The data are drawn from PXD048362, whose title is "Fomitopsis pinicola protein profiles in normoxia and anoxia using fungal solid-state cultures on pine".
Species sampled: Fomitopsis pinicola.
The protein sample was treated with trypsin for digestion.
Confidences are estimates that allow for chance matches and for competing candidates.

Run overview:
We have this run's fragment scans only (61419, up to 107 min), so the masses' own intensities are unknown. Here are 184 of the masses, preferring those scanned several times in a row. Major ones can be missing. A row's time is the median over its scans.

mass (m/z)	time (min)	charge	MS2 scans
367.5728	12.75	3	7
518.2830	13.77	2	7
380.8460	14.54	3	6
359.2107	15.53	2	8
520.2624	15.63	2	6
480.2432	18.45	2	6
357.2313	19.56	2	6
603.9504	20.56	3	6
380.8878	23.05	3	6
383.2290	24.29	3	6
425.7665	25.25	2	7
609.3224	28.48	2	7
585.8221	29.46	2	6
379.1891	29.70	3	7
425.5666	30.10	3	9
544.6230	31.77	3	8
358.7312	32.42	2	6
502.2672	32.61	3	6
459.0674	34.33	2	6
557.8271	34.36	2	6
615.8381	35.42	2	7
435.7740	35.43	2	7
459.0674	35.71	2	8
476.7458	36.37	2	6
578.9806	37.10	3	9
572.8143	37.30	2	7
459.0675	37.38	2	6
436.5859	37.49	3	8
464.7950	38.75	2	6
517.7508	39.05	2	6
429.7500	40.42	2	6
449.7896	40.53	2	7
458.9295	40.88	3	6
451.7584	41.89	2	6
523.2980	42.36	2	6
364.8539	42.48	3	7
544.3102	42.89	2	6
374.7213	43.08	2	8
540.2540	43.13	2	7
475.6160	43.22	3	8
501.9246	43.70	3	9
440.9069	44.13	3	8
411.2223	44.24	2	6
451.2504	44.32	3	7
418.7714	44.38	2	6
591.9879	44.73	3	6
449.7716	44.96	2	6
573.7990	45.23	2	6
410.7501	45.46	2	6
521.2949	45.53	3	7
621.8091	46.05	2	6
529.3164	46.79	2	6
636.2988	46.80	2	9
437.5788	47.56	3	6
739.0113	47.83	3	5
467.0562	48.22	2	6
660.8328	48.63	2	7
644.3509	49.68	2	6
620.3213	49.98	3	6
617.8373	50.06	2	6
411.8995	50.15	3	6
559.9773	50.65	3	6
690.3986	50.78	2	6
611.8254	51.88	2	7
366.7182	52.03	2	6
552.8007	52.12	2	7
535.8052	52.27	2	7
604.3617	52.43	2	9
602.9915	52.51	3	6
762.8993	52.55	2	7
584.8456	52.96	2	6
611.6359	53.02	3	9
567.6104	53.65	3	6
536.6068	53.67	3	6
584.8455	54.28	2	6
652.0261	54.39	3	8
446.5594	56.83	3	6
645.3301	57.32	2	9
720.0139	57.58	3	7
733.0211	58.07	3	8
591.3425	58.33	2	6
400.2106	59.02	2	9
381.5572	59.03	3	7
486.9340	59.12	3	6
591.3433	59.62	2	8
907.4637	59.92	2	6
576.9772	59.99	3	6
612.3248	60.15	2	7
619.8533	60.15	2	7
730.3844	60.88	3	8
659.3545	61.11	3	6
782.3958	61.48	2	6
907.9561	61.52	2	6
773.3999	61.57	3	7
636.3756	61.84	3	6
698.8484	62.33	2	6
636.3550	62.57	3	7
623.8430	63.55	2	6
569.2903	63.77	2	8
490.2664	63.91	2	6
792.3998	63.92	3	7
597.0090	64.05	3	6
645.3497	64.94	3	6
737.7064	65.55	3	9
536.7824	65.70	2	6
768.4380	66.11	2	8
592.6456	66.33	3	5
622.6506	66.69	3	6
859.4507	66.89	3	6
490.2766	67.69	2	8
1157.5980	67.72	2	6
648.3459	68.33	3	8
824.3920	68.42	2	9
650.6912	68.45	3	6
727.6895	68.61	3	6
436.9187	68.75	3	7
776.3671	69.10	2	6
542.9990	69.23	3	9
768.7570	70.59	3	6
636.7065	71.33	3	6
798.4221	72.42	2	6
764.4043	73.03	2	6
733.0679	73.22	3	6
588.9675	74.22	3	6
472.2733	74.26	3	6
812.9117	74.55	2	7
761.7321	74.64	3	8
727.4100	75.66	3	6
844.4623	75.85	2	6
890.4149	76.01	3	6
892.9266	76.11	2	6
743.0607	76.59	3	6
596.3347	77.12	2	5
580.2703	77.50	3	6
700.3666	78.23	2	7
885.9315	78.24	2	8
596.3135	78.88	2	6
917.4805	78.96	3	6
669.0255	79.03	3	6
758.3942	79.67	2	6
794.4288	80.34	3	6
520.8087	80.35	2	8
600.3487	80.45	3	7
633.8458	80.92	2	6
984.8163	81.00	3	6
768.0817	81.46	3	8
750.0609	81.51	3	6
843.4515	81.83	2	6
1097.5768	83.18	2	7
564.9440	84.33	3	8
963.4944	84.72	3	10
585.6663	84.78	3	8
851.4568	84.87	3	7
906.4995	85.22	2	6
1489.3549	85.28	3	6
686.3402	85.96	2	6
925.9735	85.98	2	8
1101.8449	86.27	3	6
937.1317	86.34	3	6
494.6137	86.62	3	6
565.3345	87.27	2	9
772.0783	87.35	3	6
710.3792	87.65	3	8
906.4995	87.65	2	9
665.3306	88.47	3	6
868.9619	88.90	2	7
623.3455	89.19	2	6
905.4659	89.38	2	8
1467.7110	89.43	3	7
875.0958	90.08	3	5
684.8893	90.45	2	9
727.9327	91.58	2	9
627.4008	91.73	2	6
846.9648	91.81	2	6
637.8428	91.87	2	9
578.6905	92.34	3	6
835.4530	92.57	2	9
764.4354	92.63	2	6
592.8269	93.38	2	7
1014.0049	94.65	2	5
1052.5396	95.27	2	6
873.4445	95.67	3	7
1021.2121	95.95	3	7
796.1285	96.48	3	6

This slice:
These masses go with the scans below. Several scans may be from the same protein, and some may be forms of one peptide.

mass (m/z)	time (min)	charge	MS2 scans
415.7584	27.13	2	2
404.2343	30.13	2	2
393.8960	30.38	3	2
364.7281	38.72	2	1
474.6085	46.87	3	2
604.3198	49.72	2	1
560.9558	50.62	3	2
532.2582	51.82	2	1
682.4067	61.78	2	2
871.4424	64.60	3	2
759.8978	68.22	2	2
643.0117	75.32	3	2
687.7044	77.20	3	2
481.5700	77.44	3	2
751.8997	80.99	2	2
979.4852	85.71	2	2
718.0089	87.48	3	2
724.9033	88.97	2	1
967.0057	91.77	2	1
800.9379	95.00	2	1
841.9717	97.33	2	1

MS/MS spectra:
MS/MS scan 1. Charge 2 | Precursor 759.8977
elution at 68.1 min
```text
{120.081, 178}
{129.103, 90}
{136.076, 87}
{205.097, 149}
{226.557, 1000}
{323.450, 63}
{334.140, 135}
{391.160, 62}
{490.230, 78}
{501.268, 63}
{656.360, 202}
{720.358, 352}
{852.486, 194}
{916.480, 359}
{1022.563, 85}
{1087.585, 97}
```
Peak identities:
120.081  F immonium
129.103  y1-18
205.097  b2
334.140  b3
490.230  b5
656.360  y6-64
720.358  y6
852.486  y8-64
916.480  y8
Assignment: FGEVGLPVPSM[Oxidation]EIK
Estimated confidence: 90%
Protein: AMP-dependent synthetase/ligase domain-containing protein (FOMPIDRAFT_1025485, S8DUH5, Fomitopsis schrenkii)

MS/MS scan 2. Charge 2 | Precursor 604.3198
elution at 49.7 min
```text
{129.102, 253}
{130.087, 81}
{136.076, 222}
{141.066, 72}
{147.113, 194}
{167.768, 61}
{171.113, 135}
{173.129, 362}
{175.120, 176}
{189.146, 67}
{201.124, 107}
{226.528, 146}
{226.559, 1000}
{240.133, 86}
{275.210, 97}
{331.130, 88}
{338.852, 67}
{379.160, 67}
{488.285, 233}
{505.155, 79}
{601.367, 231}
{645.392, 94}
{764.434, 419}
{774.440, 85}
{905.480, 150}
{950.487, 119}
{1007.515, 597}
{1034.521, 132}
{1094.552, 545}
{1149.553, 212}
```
Peak identities:
136.076  Y immonium
173.129  a2
175.120  y1
201.124  b2
240.133  b3-18
488.285  y4
601.367  y5
764.434  y6
950.487  y8
1007.515  y9
1094.552  y10
Assignment: LSGGEYIALER
Estimated confidence: 99%
Protein: AMP-dependent synthetase/ligase domain-containing protein (FOMPIDRAFT_1025485, S8DUH5, Fomitopsis schrenkii)
Probable second peptide in the scan: IGTDDYDEMEEQLKK (3+, m/z 605.28): y1 147.113, b2 171.113, y2 275.210, y5 645.392, y6 774.440, y7 905.480, y8 1034.521, y9 1149.553

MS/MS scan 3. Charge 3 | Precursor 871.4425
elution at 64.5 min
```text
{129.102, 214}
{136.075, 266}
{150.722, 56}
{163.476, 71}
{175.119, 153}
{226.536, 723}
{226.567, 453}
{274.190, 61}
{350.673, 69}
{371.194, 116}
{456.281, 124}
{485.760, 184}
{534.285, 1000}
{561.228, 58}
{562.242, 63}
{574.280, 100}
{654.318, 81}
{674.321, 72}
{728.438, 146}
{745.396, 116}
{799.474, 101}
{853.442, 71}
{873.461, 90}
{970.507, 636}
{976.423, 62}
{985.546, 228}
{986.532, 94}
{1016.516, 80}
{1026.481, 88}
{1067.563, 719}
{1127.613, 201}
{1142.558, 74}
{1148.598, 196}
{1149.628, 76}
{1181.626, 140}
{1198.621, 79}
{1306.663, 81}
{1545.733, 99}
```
Peak identities:
136.075  Y immonium
175.119  y1
274.190  y2
456.281  b4
485.760  y8^2
534.285  y9^2
561.228  PDANY internal
745.396  y6
853.442  b8
873.461  y7
970.507  y8
1016.516  b9
1067.563  y9
1181.626  y10
1198.621  b11-18
1306.663  precursor^2
1545.733  b14
Assignment: LKDVPDANYLSTNNPPQGEVWVR
Estimated confidence: 90%
Protein: AMP-dependent synthetase/ligase domain-containing protein (FOMPIDRAFT_1025485, S8DUH5, Fomitopsis schrenkii)

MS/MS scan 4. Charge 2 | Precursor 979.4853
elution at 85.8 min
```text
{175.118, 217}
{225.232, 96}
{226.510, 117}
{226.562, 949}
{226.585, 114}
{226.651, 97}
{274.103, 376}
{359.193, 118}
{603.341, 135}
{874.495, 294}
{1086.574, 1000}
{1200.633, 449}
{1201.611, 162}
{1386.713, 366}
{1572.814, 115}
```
Peak identities:
175.118  y1
274.103  b3
359.193  GTLS internal
603.341  y5
874.495  y8
1086.574  y10
1200.633  y11
1386.713  y12
Assignment: TGDIGQWNPDGTLSLIDR
Estimated confidence: 90%
Protein: AMP-dependent synthetase/ligase domain-containing protein (FOMPIDRAFT_1025485, S8DUH5, Fomitopsis schrenkii)

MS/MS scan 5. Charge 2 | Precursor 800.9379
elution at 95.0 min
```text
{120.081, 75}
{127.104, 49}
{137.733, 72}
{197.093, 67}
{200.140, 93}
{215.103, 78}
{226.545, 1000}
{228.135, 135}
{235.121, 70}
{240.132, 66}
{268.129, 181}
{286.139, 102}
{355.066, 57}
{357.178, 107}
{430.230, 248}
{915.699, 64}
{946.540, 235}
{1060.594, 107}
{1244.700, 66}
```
Peak identities:
120.081  F immonium
200.140  a2
228.135  b2
357.178  b3
946.540  y8
1244.700  y11
Assignment: NLEALNPDFVSLLR
Estimated confidence: 90%
Protein: chitin synthase (FOMPIDRAFT_1028873, S8EFZ4, Fomitopsis schrenkii)

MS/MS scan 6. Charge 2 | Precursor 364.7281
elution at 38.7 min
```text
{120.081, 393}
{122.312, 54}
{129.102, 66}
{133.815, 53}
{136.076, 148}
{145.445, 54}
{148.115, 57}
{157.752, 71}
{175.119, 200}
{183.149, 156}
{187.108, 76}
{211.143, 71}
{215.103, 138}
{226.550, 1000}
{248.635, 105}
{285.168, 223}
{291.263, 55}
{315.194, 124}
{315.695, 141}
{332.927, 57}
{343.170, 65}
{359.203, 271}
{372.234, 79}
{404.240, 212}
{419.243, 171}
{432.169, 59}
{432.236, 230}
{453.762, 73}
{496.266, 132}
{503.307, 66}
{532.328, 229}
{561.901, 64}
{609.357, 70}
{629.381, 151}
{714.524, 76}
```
Peak identities: none
Assignment: none found

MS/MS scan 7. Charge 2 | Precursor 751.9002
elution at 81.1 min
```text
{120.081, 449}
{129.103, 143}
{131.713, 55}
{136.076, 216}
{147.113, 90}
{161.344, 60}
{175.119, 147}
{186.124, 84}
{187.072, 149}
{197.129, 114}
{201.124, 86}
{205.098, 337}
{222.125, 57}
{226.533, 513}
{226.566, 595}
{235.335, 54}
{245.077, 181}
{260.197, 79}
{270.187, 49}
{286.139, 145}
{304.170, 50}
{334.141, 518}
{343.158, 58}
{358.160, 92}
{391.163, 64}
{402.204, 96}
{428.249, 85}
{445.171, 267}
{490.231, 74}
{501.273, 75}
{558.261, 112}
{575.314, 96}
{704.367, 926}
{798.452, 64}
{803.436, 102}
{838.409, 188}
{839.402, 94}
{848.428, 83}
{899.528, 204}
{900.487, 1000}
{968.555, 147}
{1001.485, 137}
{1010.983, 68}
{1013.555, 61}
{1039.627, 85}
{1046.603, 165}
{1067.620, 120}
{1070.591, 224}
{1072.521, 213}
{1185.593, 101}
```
Relative to scan 1, this peptide measures about 15.99 Da lighter. The peaks in common include that scan's b2, b3 and b5. Shifted by that mass: scan 1's y6 to 704.367, y8 to 900.487.
Peak identities:
120.081  F immonium
129.103  y1-18
147.113  y1
187.072  GE internal
197.129  PV internal
205.098  b2
260.197  y2
286.139  GEV internal
334.141  b3
490.231  b5
558.261  PSMEI internal
704.367  y6
803.436  y7
900.487  y8
1070.591  y10
Assignment: FGEVGLPVPSMEIK
Estimated confidence: 99%
Protein: AMP-dependent synthetase/ligase domain-containing protein (FOMPIDRAFT_1025485, S8DUH5, Fomitopsis schrenkii)

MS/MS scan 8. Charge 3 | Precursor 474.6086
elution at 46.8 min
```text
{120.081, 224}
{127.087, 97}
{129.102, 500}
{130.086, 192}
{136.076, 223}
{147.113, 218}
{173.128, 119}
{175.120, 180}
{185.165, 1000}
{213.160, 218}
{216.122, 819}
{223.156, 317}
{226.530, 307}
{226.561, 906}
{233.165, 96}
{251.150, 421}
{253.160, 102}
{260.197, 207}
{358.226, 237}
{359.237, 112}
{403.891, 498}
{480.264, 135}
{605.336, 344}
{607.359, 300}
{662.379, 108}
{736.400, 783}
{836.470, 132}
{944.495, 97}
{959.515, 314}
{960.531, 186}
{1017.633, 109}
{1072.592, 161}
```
Peak identities:
129.102  y1-18
130.086  y1-17
147.113  y1
185.165  a2
213.160  b2
358.226  y6^2
403.891  y10^3
480.264  y8^2
605.336  y10^2
959.515  y8
1072.592  y9
Assignment: VLHIDELRELGK
Estimated confidence: 90%
Protein: AMP-dependent synthetase/ligase domain-containing protein (FOMPIDRAFT_1025485, S8DUH5, Fomitopsis schrenkii)

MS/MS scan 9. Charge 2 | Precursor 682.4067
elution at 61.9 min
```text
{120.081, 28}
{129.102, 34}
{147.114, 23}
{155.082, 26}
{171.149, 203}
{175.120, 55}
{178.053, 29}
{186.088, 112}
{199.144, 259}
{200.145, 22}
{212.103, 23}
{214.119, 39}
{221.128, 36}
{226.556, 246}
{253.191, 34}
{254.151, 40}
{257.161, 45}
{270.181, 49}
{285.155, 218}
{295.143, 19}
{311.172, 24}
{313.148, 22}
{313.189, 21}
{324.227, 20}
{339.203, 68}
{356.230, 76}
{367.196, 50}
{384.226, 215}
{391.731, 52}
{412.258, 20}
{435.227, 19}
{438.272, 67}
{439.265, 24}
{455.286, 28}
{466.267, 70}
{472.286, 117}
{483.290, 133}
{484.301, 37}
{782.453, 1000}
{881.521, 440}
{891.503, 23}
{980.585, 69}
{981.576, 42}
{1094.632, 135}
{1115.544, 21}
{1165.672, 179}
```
Peak identities:
171.149  a2
175.120  y1
186.088  AN internal
199.144  b2
200.145  b2 isotope
212.103  PN internal
214.119  NV internal
270.181  b3
285.155  VAN internal
311.172  VPN internal
313.189  NVV internal
356.230  a4
367.196  b4-17
384.226  b4
391.731  y7^2
466.267  b5-17
472.286  y4
483.290  b5
782.453  y7
881.521  y8
980.585  y9
1094.632  y10
1165.672  y11
Assignment: VVANVVPNVPSLR
Estimated confidence: 99%
Protein: AMP-dependent synthetase/ligase domain-containing protein (FOMPIDRAFT_1025485, S8DUH5, Fomitopsis schrenkii)

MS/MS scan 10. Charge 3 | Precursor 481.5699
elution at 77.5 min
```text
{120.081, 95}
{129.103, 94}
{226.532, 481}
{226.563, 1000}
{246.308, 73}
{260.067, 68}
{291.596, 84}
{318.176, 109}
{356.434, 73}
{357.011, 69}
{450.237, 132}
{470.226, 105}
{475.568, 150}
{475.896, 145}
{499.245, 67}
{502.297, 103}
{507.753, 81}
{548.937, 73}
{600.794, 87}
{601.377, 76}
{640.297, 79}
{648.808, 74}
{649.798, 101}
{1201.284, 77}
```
Peak identities:
120.081  F immonium
129.103  y1-18
475.568  precursor-18^3
475.896  precursor-17^3
600.794  y9^2
640.297  b10-17^2
648.808  b10^2
Assignment: KNNEMIFMC[Carbamidomethyl]KK
Estimated confidence: 45%
Protein: CHY-type domain-containing protein (FOMPIDRAFT_150646, S8FG76, Fomitopsis schrenkii), if the peptide is right

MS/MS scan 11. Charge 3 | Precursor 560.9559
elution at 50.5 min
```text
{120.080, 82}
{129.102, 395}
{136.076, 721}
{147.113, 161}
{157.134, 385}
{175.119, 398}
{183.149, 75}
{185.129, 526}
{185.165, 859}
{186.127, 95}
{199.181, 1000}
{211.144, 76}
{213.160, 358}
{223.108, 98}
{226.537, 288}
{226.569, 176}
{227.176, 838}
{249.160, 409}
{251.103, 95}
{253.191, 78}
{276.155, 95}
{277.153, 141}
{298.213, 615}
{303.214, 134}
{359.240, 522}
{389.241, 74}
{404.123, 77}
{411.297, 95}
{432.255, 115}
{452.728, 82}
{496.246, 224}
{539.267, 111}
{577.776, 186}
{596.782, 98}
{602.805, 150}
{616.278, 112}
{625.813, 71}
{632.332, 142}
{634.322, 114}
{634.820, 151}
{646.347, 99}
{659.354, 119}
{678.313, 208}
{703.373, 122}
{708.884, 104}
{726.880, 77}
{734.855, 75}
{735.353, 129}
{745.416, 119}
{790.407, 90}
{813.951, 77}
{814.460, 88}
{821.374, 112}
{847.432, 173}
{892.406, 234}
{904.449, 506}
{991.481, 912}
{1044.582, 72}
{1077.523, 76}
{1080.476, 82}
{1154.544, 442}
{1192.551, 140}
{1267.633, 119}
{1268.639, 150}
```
Peak identities:
129.102  y1-18
136.076  Y immonium
147.113  y1
185.165  a2
213.160  b2
276.155  y2
389.241  y3
539.267  y10^2
596.782  y11^2
678.313  y12^2
734.855  y13^2
735.353  y13^2 isotope
821.374  y7
892.406  y8
1077.523  y10
1192.551  y11
Assignment: IVIYDGKADDAMLEK
Estimated confidence: 99%
Protein: AMP-dependent synthetase/ligase domain-containing protein (FOMPIDRAFT_1025485, S8DUH5, Fomitopsis schrenkii)

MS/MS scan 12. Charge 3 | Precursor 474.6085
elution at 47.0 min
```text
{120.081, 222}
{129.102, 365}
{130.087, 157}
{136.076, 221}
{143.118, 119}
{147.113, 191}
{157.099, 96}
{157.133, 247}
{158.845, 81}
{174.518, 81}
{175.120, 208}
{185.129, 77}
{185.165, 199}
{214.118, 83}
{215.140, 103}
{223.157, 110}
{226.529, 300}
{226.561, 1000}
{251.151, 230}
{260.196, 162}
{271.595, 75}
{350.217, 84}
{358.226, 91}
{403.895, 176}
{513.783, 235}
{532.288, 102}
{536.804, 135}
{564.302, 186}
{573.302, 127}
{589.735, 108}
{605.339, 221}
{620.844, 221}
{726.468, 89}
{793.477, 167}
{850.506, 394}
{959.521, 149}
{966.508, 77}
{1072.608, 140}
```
The same precursor as scan 8 and at about the same time. Recurring here: that scan's y1, y6^2, y8, y9 and y10^2.
Peak identities:
129.102  y1-18
130.087  y1-17
147.113  y1
185.165  a2
350.217  b3
358.226  y6^2
536.804  y9^2
605.339  y10^2
959.521  y8
1072.608  y9
Assignment: VLHIDELRELGK
Estimated confidence: 90%
Protein: AMP-dependent synthetase/ligase domain-containing protein (FOMPIDRAFT_1025485, S8DUH5, Fomitopsis schrenkii)

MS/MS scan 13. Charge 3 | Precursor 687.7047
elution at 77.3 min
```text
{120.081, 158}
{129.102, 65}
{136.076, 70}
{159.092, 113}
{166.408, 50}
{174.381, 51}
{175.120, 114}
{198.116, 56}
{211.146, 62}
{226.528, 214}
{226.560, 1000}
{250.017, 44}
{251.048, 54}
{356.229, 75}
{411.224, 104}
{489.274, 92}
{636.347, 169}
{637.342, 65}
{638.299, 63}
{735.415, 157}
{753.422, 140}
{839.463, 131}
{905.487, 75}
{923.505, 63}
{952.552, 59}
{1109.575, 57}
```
Peak identities:
120.081  b3-18^2
175.120  y1
356.229  b4
411.224  b9-18^2
489.274  y4
636.347  y5
735.415  y6
839.463  b9
905.487  y8-18
923.505  y8
952.552  b10
1109.575  y10
Assignment: KAGVPGLSELADSTVFSQVR
Estimated confidence: 90%
Protein: AMP-dependent synthetase/ligase domain-containing protein (FOMPIDRAFT_1025485, S8DUH5, Fomitopsis schrenkii)

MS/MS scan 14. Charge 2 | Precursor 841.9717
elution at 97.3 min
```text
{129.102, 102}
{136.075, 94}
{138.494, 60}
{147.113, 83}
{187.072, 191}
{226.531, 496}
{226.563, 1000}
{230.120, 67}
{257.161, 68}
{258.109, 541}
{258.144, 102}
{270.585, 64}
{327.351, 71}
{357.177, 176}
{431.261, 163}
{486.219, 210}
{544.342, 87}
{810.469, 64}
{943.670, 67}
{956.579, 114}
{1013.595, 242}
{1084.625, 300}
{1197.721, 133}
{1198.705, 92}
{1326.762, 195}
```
Peak identities:
129.102  y1-18
147.113  y1
187.072  b2
257.161  y2-18
258.109  b3
258.144  y2-17
357.177  b4
431.261  y4
486.219  b5
544.342  y5
956.579  y9
1013.595  y10
1084.625  y11
1197.721  y12
1326.762  y13
Assignment: DAAVEIAGGLLELGVQK
Estimated confidence: 99%
Protein: AMP-dependent synthetase/ligase domain-containing protein (FOMPIDRAFT_1025485, S8DUH5, Fomitopsis schrenkii)

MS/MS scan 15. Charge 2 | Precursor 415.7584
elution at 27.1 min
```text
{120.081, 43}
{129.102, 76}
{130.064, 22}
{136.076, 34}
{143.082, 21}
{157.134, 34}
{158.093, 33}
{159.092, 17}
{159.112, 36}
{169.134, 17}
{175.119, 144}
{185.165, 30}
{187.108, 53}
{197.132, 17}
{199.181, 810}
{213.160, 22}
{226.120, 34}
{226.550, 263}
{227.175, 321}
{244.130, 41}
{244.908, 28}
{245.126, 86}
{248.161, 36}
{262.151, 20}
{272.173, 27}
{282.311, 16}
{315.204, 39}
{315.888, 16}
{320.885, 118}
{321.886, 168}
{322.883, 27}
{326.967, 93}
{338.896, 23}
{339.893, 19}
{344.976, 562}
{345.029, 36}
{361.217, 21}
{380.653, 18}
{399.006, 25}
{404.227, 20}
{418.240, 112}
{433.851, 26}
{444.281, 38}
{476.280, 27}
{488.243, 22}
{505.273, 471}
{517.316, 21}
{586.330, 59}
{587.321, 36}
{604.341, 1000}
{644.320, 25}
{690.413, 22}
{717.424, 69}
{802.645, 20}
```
Peak identities:
158.093  y1-17
159.112  VS-28 internal
175.119  y1
185.165  IV-28 internal
187.108  VS internal
199.181  a2
213.160  IV internal
226.120  VSG-18 internal
227.175  b2
244.130  VSG internal
245.126  y2-17
262.151  y2
361.217  y3
418.240  y4
488.243  y5-17
505.273  y5
586.330  y6-18
604.341  y6
717.424  y7
Assignment: LIVSGVSR
Estimated confidence: 99%
Protein: RRM domain-containing protein (DAEQUDRAFT_726114, A0A165QQU2, Daedalea quercina)

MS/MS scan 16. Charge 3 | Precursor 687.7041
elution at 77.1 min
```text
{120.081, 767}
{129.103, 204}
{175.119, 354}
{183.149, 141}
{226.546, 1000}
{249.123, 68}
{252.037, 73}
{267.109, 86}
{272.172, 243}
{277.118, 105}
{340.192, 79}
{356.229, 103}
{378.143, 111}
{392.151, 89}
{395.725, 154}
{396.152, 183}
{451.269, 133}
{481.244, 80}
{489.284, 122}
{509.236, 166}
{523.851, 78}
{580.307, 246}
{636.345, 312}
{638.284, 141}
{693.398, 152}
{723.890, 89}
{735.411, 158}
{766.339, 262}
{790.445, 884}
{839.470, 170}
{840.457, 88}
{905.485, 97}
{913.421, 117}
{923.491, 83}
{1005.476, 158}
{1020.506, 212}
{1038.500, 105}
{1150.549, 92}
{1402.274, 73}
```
The same precursor as scan 13 and at about the same time. Recurring here: that scan's b4, b9, y1, y4, y5, y6 and y8.
Peak identities:
120.081  b3-18^2
175.119  y1
356.229  b4
489.284  y4
636.345  y5
693.398  b8-17
735.411  y6
839.470  b9
905.485  y8-18
923.491  y8
1020.506  y9-18
Assignment: KAGVPGLSELADSTVFSQVR
Estimated confidence: 90%
Protein: AMP-dependent synthetase/ligase domain-containing protein (FOMPIDRAFT_1025485, S8DUH5, Fomitopsis schrenkii)
Probable second peptide in the scan: EHEIEQFEDDPLEYIR (3+, m/z 687.99): b2 267.109, b3 396.152, y3 451.269, b4 509.236, y4 580.307, b6 766.339, y6 790.445

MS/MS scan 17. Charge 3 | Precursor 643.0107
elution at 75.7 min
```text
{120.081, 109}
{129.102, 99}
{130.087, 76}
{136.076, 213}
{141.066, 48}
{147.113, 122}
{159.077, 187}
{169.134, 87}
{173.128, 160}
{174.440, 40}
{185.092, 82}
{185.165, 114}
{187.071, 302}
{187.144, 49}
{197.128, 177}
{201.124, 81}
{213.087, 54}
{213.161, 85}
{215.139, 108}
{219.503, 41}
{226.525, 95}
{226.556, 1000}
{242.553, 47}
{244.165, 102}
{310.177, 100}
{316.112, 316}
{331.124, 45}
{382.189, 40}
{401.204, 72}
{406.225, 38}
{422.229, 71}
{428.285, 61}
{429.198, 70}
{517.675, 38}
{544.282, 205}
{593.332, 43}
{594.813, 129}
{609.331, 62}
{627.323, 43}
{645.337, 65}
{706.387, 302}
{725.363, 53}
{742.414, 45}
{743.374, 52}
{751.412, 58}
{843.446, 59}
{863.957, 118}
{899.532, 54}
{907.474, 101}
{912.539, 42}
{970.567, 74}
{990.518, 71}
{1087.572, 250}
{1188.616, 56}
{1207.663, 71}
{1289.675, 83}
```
Peak identities:
129.102  y1-18
130.087  y1-17
136.076  Y immonium
147.113  y1
173.128  a2
201.124  b2
310.177  y2
742.414  y12^2
863.957  y15^2
907.474  y16^2
1207.663  y10
Assignment: LSGGEYIALERLESVYK
Estimated confidence: 90%
Protein: AMP-dependent synthetase/ligase domain-containing protein (FOMPIDRAFT_1025485, S8DUH5, Fomitopsis schrenkii)
Probable second peptide in the scan: DAEIVITTPFHPGYLTR (3+, m/z 644.01): b2 187.071, b3 316.112, b4 429.198, y6 706.387, b8 843.446, y8 990.518, b10 1087.572, y10 1188.616, y11 1289.675

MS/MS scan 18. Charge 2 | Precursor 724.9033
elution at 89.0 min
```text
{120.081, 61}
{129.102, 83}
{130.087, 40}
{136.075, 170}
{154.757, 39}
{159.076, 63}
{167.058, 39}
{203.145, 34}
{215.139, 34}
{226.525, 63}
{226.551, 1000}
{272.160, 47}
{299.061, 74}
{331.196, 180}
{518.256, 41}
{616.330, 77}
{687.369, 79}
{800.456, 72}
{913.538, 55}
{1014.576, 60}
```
Peak identities:
129.102  y1-18
130.087  y1-17
136.075  Y immonium
159.076  b2
272.160  b3
331.196  y3
518.256  b5-18
616.330  y6
687.369  y7
800.456  y8
913.538  y9
1014.576  y10
Assignment: SAIYTLLAGIDPSK
Estimated confidence: 99%
Protein: Malic enzyme (FOMPIDRAFT_1024892, S8FHH6, Fomitopsis schrenkii)

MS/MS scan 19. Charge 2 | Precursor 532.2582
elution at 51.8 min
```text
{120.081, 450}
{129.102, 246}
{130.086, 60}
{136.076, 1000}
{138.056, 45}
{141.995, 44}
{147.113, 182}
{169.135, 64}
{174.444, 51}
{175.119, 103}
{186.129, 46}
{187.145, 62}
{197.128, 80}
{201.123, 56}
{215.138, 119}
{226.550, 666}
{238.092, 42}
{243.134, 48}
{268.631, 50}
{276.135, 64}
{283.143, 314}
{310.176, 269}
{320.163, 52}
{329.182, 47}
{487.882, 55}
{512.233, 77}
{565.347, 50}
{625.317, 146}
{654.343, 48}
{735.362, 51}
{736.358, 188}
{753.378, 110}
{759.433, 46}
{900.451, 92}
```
Peak identities:
120.081  F immonium
129.102  y1-18
130.086  y1-17
136.076  Y immonium
147.113  y1
201.123  LS internal
276.135  FQ internal
283.143  a2
310.176  y2
329.182  QLS internal
512.233  y4
625.317  y5
735.362  y6-18
736.358  y6-17
753.378  y6
900.451  y7
Assignment: YFQLSDYK
Estimated confidence: 99%
Protein: AMP-dependent synthetase/ligase domain-containing protein (FOMPIDRAFT_1025485, S8DUH5, Fomitopsis schrenkii)

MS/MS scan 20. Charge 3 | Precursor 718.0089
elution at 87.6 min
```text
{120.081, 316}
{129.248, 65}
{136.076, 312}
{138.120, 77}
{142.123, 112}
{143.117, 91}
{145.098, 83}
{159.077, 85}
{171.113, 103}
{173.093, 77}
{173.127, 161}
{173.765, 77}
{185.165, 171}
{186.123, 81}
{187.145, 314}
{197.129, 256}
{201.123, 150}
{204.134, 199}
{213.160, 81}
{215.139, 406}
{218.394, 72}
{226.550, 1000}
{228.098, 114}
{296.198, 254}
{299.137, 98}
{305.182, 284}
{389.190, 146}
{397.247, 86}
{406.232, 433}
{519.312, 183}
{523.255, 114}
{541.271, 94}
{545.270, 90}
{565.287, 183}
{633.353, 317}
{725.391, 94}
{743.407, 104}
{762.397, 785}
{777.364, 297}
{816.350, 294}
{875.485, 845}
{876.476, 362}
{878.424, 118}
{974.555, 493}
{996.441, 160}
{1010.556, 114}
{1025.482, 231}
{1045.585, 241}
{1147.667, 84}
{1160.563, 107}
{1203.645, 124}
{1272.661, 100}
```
Peak identities:
120.081  F immonium
299.137  b5-17^2
389.190  y6^2
565.287  y4
777.364  y6
816.350  b7
878.424  y7
996.441  b9-18
1025.482  y8
Assignment: RDDLNSDPTIFTPDGWFR
Estimated confidence: 90%
Protein: AMP-dependent synthetase/ligase domain-containing protein (FOMPIDRAFT_1025485, S8DUH5, Fomitopsis schrenkii)
Probable second peptide in the scan: LTVTASSTTSGTAVIENLTTGK (3+, m/z 718.05): y2 204.134, b2 215.139, y3 305.182, y4 406.232, y5 519.312, y6 633.353, y7 762.397, y8 875.485, y9 974.555, y10 1045.585

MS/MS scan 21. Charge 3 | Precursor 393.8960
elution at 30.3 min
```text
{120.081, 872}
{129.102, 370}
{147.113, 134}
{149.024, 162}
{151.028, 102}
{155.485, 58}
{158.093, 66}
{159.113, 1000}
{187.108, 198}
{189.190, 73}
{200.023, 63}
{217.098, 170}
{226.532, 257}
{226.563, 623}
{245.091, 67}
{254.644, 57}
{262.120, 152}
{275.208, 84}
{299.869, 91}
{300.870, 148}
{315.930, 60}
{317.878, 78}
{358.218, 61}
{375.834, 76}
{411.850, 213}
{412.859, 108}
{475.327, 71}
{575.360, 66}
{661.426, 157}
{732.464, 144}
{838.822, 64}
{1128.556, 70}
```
Peak identities:
120.081  F immonium
129.102  y1-18
147.113  y1
159.113  a2
187.108  b2
262.120  FN internal
275.208  y2
358.218  y7-17^2
475.327  y4
661.426  y6
732.464  y7
Assignment: SVFNASVSIKK
Estimated confidence: 99%
Protein: AMP-dependent synthetase/ligase domain-containing protein (FOMPIDRAFT_1025485, S8DUH5, Fomitopsis schrenkii)

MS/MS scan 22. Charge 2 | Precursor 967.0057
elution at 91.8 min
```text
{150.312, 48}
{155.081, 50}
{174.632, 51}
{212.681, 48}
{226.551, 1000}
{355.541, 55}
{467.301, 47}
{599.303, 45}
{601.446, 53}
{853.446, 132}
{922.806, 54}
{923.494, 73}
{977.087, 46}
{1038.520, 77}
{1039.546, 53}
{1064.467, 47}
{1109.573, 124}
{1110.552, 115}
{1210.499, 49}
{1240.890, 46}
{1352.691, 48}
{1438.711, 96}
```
Peak identities:
853.446  y16^2
923.494  y8
1038.520  y9
1109.573  y10
1438.711  y13
Assignment: AGVPGLSELADSTVFSQVR
Estimated confidence: 90%
Protein: AMP-dependent synthetase/ligase domain-containing protein (FOMPIDRAFT_1025485, S8DUH5, Fomitopsis schrenkii)

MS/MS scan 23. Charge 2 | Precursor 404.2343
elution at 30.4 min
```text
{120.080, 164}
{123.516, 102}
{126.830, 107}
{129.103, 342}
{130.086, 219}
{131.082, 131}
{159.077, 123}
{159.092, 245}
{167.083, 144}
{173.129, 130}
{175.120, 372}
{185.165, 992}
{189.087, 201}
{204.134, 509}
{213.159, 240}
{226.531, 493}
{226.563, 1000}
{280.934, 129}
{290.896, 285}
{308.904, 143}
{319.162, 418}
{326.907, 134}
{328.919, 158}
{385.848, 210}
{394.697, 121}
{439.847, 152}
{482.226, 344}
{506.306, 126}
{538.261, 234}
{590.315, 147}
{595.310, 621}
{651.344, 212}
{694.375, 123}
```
Relative to scan 11, this peptide measures about 873.39 Da lighter. The peaks in common include scan 11's b2. Shifted by that mass: that scan's y10 to 204.134 (y2 here), y11 to 319.162 (y3 here).
Peak identities:
129.103  y1-18
130.086  y1-17
185.165  a2
204.134  y2
213.159  b2
319.162  y3
482.226  y4
595.310  y5
694.375  y6
Assignment: IVIYDGK
Estimated confidence: 99%
Protein: AMP-dependent synthetase/ligase domain-containing protein (FOMPIDRAFT_1025485, S8DUH5, Fomitopsis schrenkii)

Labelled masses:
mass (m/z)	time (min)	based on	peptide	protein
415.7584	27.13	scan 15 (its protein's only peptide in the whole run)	LIVSGVSR	RRM domain-containing protein (A0A165QQU2) (rests on one peptide)
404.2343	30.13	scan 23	IVIYDGK	AMP-dependent synthetase/ligase domain-containing protein (S8DUH5)
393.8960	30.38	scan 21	SVFNASVSIKK	AMP-dependent synthetase/ligase domain-containing protein (S8DUH5)
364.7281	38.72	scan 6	not assigned	-
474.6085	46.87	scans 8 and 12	VLHIDELRELGK	AMP-dependent synthetase/ligase domain-containing protein (S8DUH5)
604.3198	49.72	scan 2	LSGGEYIALER	AMP-dependent synthetase/ligase domain-containing protein (S8DUH5)
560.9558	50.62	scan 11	IVIYDGKADDAMLEK	AMP-dependent synthetase/ligase domain-containing protein (S8DUH5)
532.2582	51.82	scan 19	YFQLSDYK	AMP-dependent synthetase/ligase domain-containing protein (S8DUH5)
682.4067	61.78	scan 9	VVANVVPNVPSLR	AMP-dependent synthetase/ligase domain-containing protein (S8DUH5)
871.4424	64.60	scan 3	LKDVPDANYLSTNNPPQGEVWVR	AMP-dependent synthetase/ligase domain-containing protein (S8DUH5)
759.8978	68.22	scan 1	FGEVGLPVPSM[Oxidation]EIK	AMP-dependent synthetase/ligase domain-containing protein (S8DUH5)
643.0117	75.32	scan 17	LSGGEYIALERLESVYK	AMP-dependent synthetase/ligase domain-containing protein (S8DUH5)
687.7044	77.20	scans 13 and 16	KAGVPGLSELADSTVFSQVR	AMP-dependent synthetase/ligase domain-containing protein (S8DUH5)
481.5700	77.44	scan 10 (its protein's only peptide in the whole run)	KNNEMIFMC[Carbamidomethyl]KK (only a guess)	CHY-type domain-containing protein (S8FG76), if the peptide is right (rests on one peptide)
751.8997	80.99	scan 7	FGEVGLPVPSMEIK	AMP-dependent synthetase/ligase domain-containing protein (S8DUH5)
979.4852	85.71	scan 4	TGDIGQWNPDGTLSLIDR	AMP-dependent synthetase/ligase domain-containing protein (S8DUH5)
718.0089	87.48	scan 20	RDDLNSDPTIFTPDGWFR	AMP-dependent synthetase/ligase domain-containing protein (S8DUH5)
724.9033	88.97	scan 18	SAIYTLLAGIDPSK	Malic enzyme (S8FHH6)
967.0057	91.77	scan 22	AGVPGLSELADSTVFSQVR	AMP-dependent synthetase/ligase domain-containing protein (S8DUH5)
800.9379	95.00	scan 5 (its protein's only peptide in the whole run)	NLEALNPDFVSLLR	chitin synthase (S8EFZ4) (rests on one peptide)
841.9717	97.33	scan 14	DAAVEIAGGLLELGVQK	AMP-dependent synthetase/ligase domain-containing protein (S8DUH5)

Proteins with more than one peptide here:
- Scans 1, 2, 3, 4, 7, 8, 9, 11, 12, 13, 14, 16, 17, 19, 20, 21, 22 and 23: 15 peptides of AMP-dependent synthetase/ligase domain-containing protein (FOMPIDRAFT_1025485, S8DUH5, Fomitopsis schrenkii). These scans cover residues 45-52, 61-77, 138-165, 175-186, 327-356, 411-447, 458-493 and 500-516 of its 638 residues.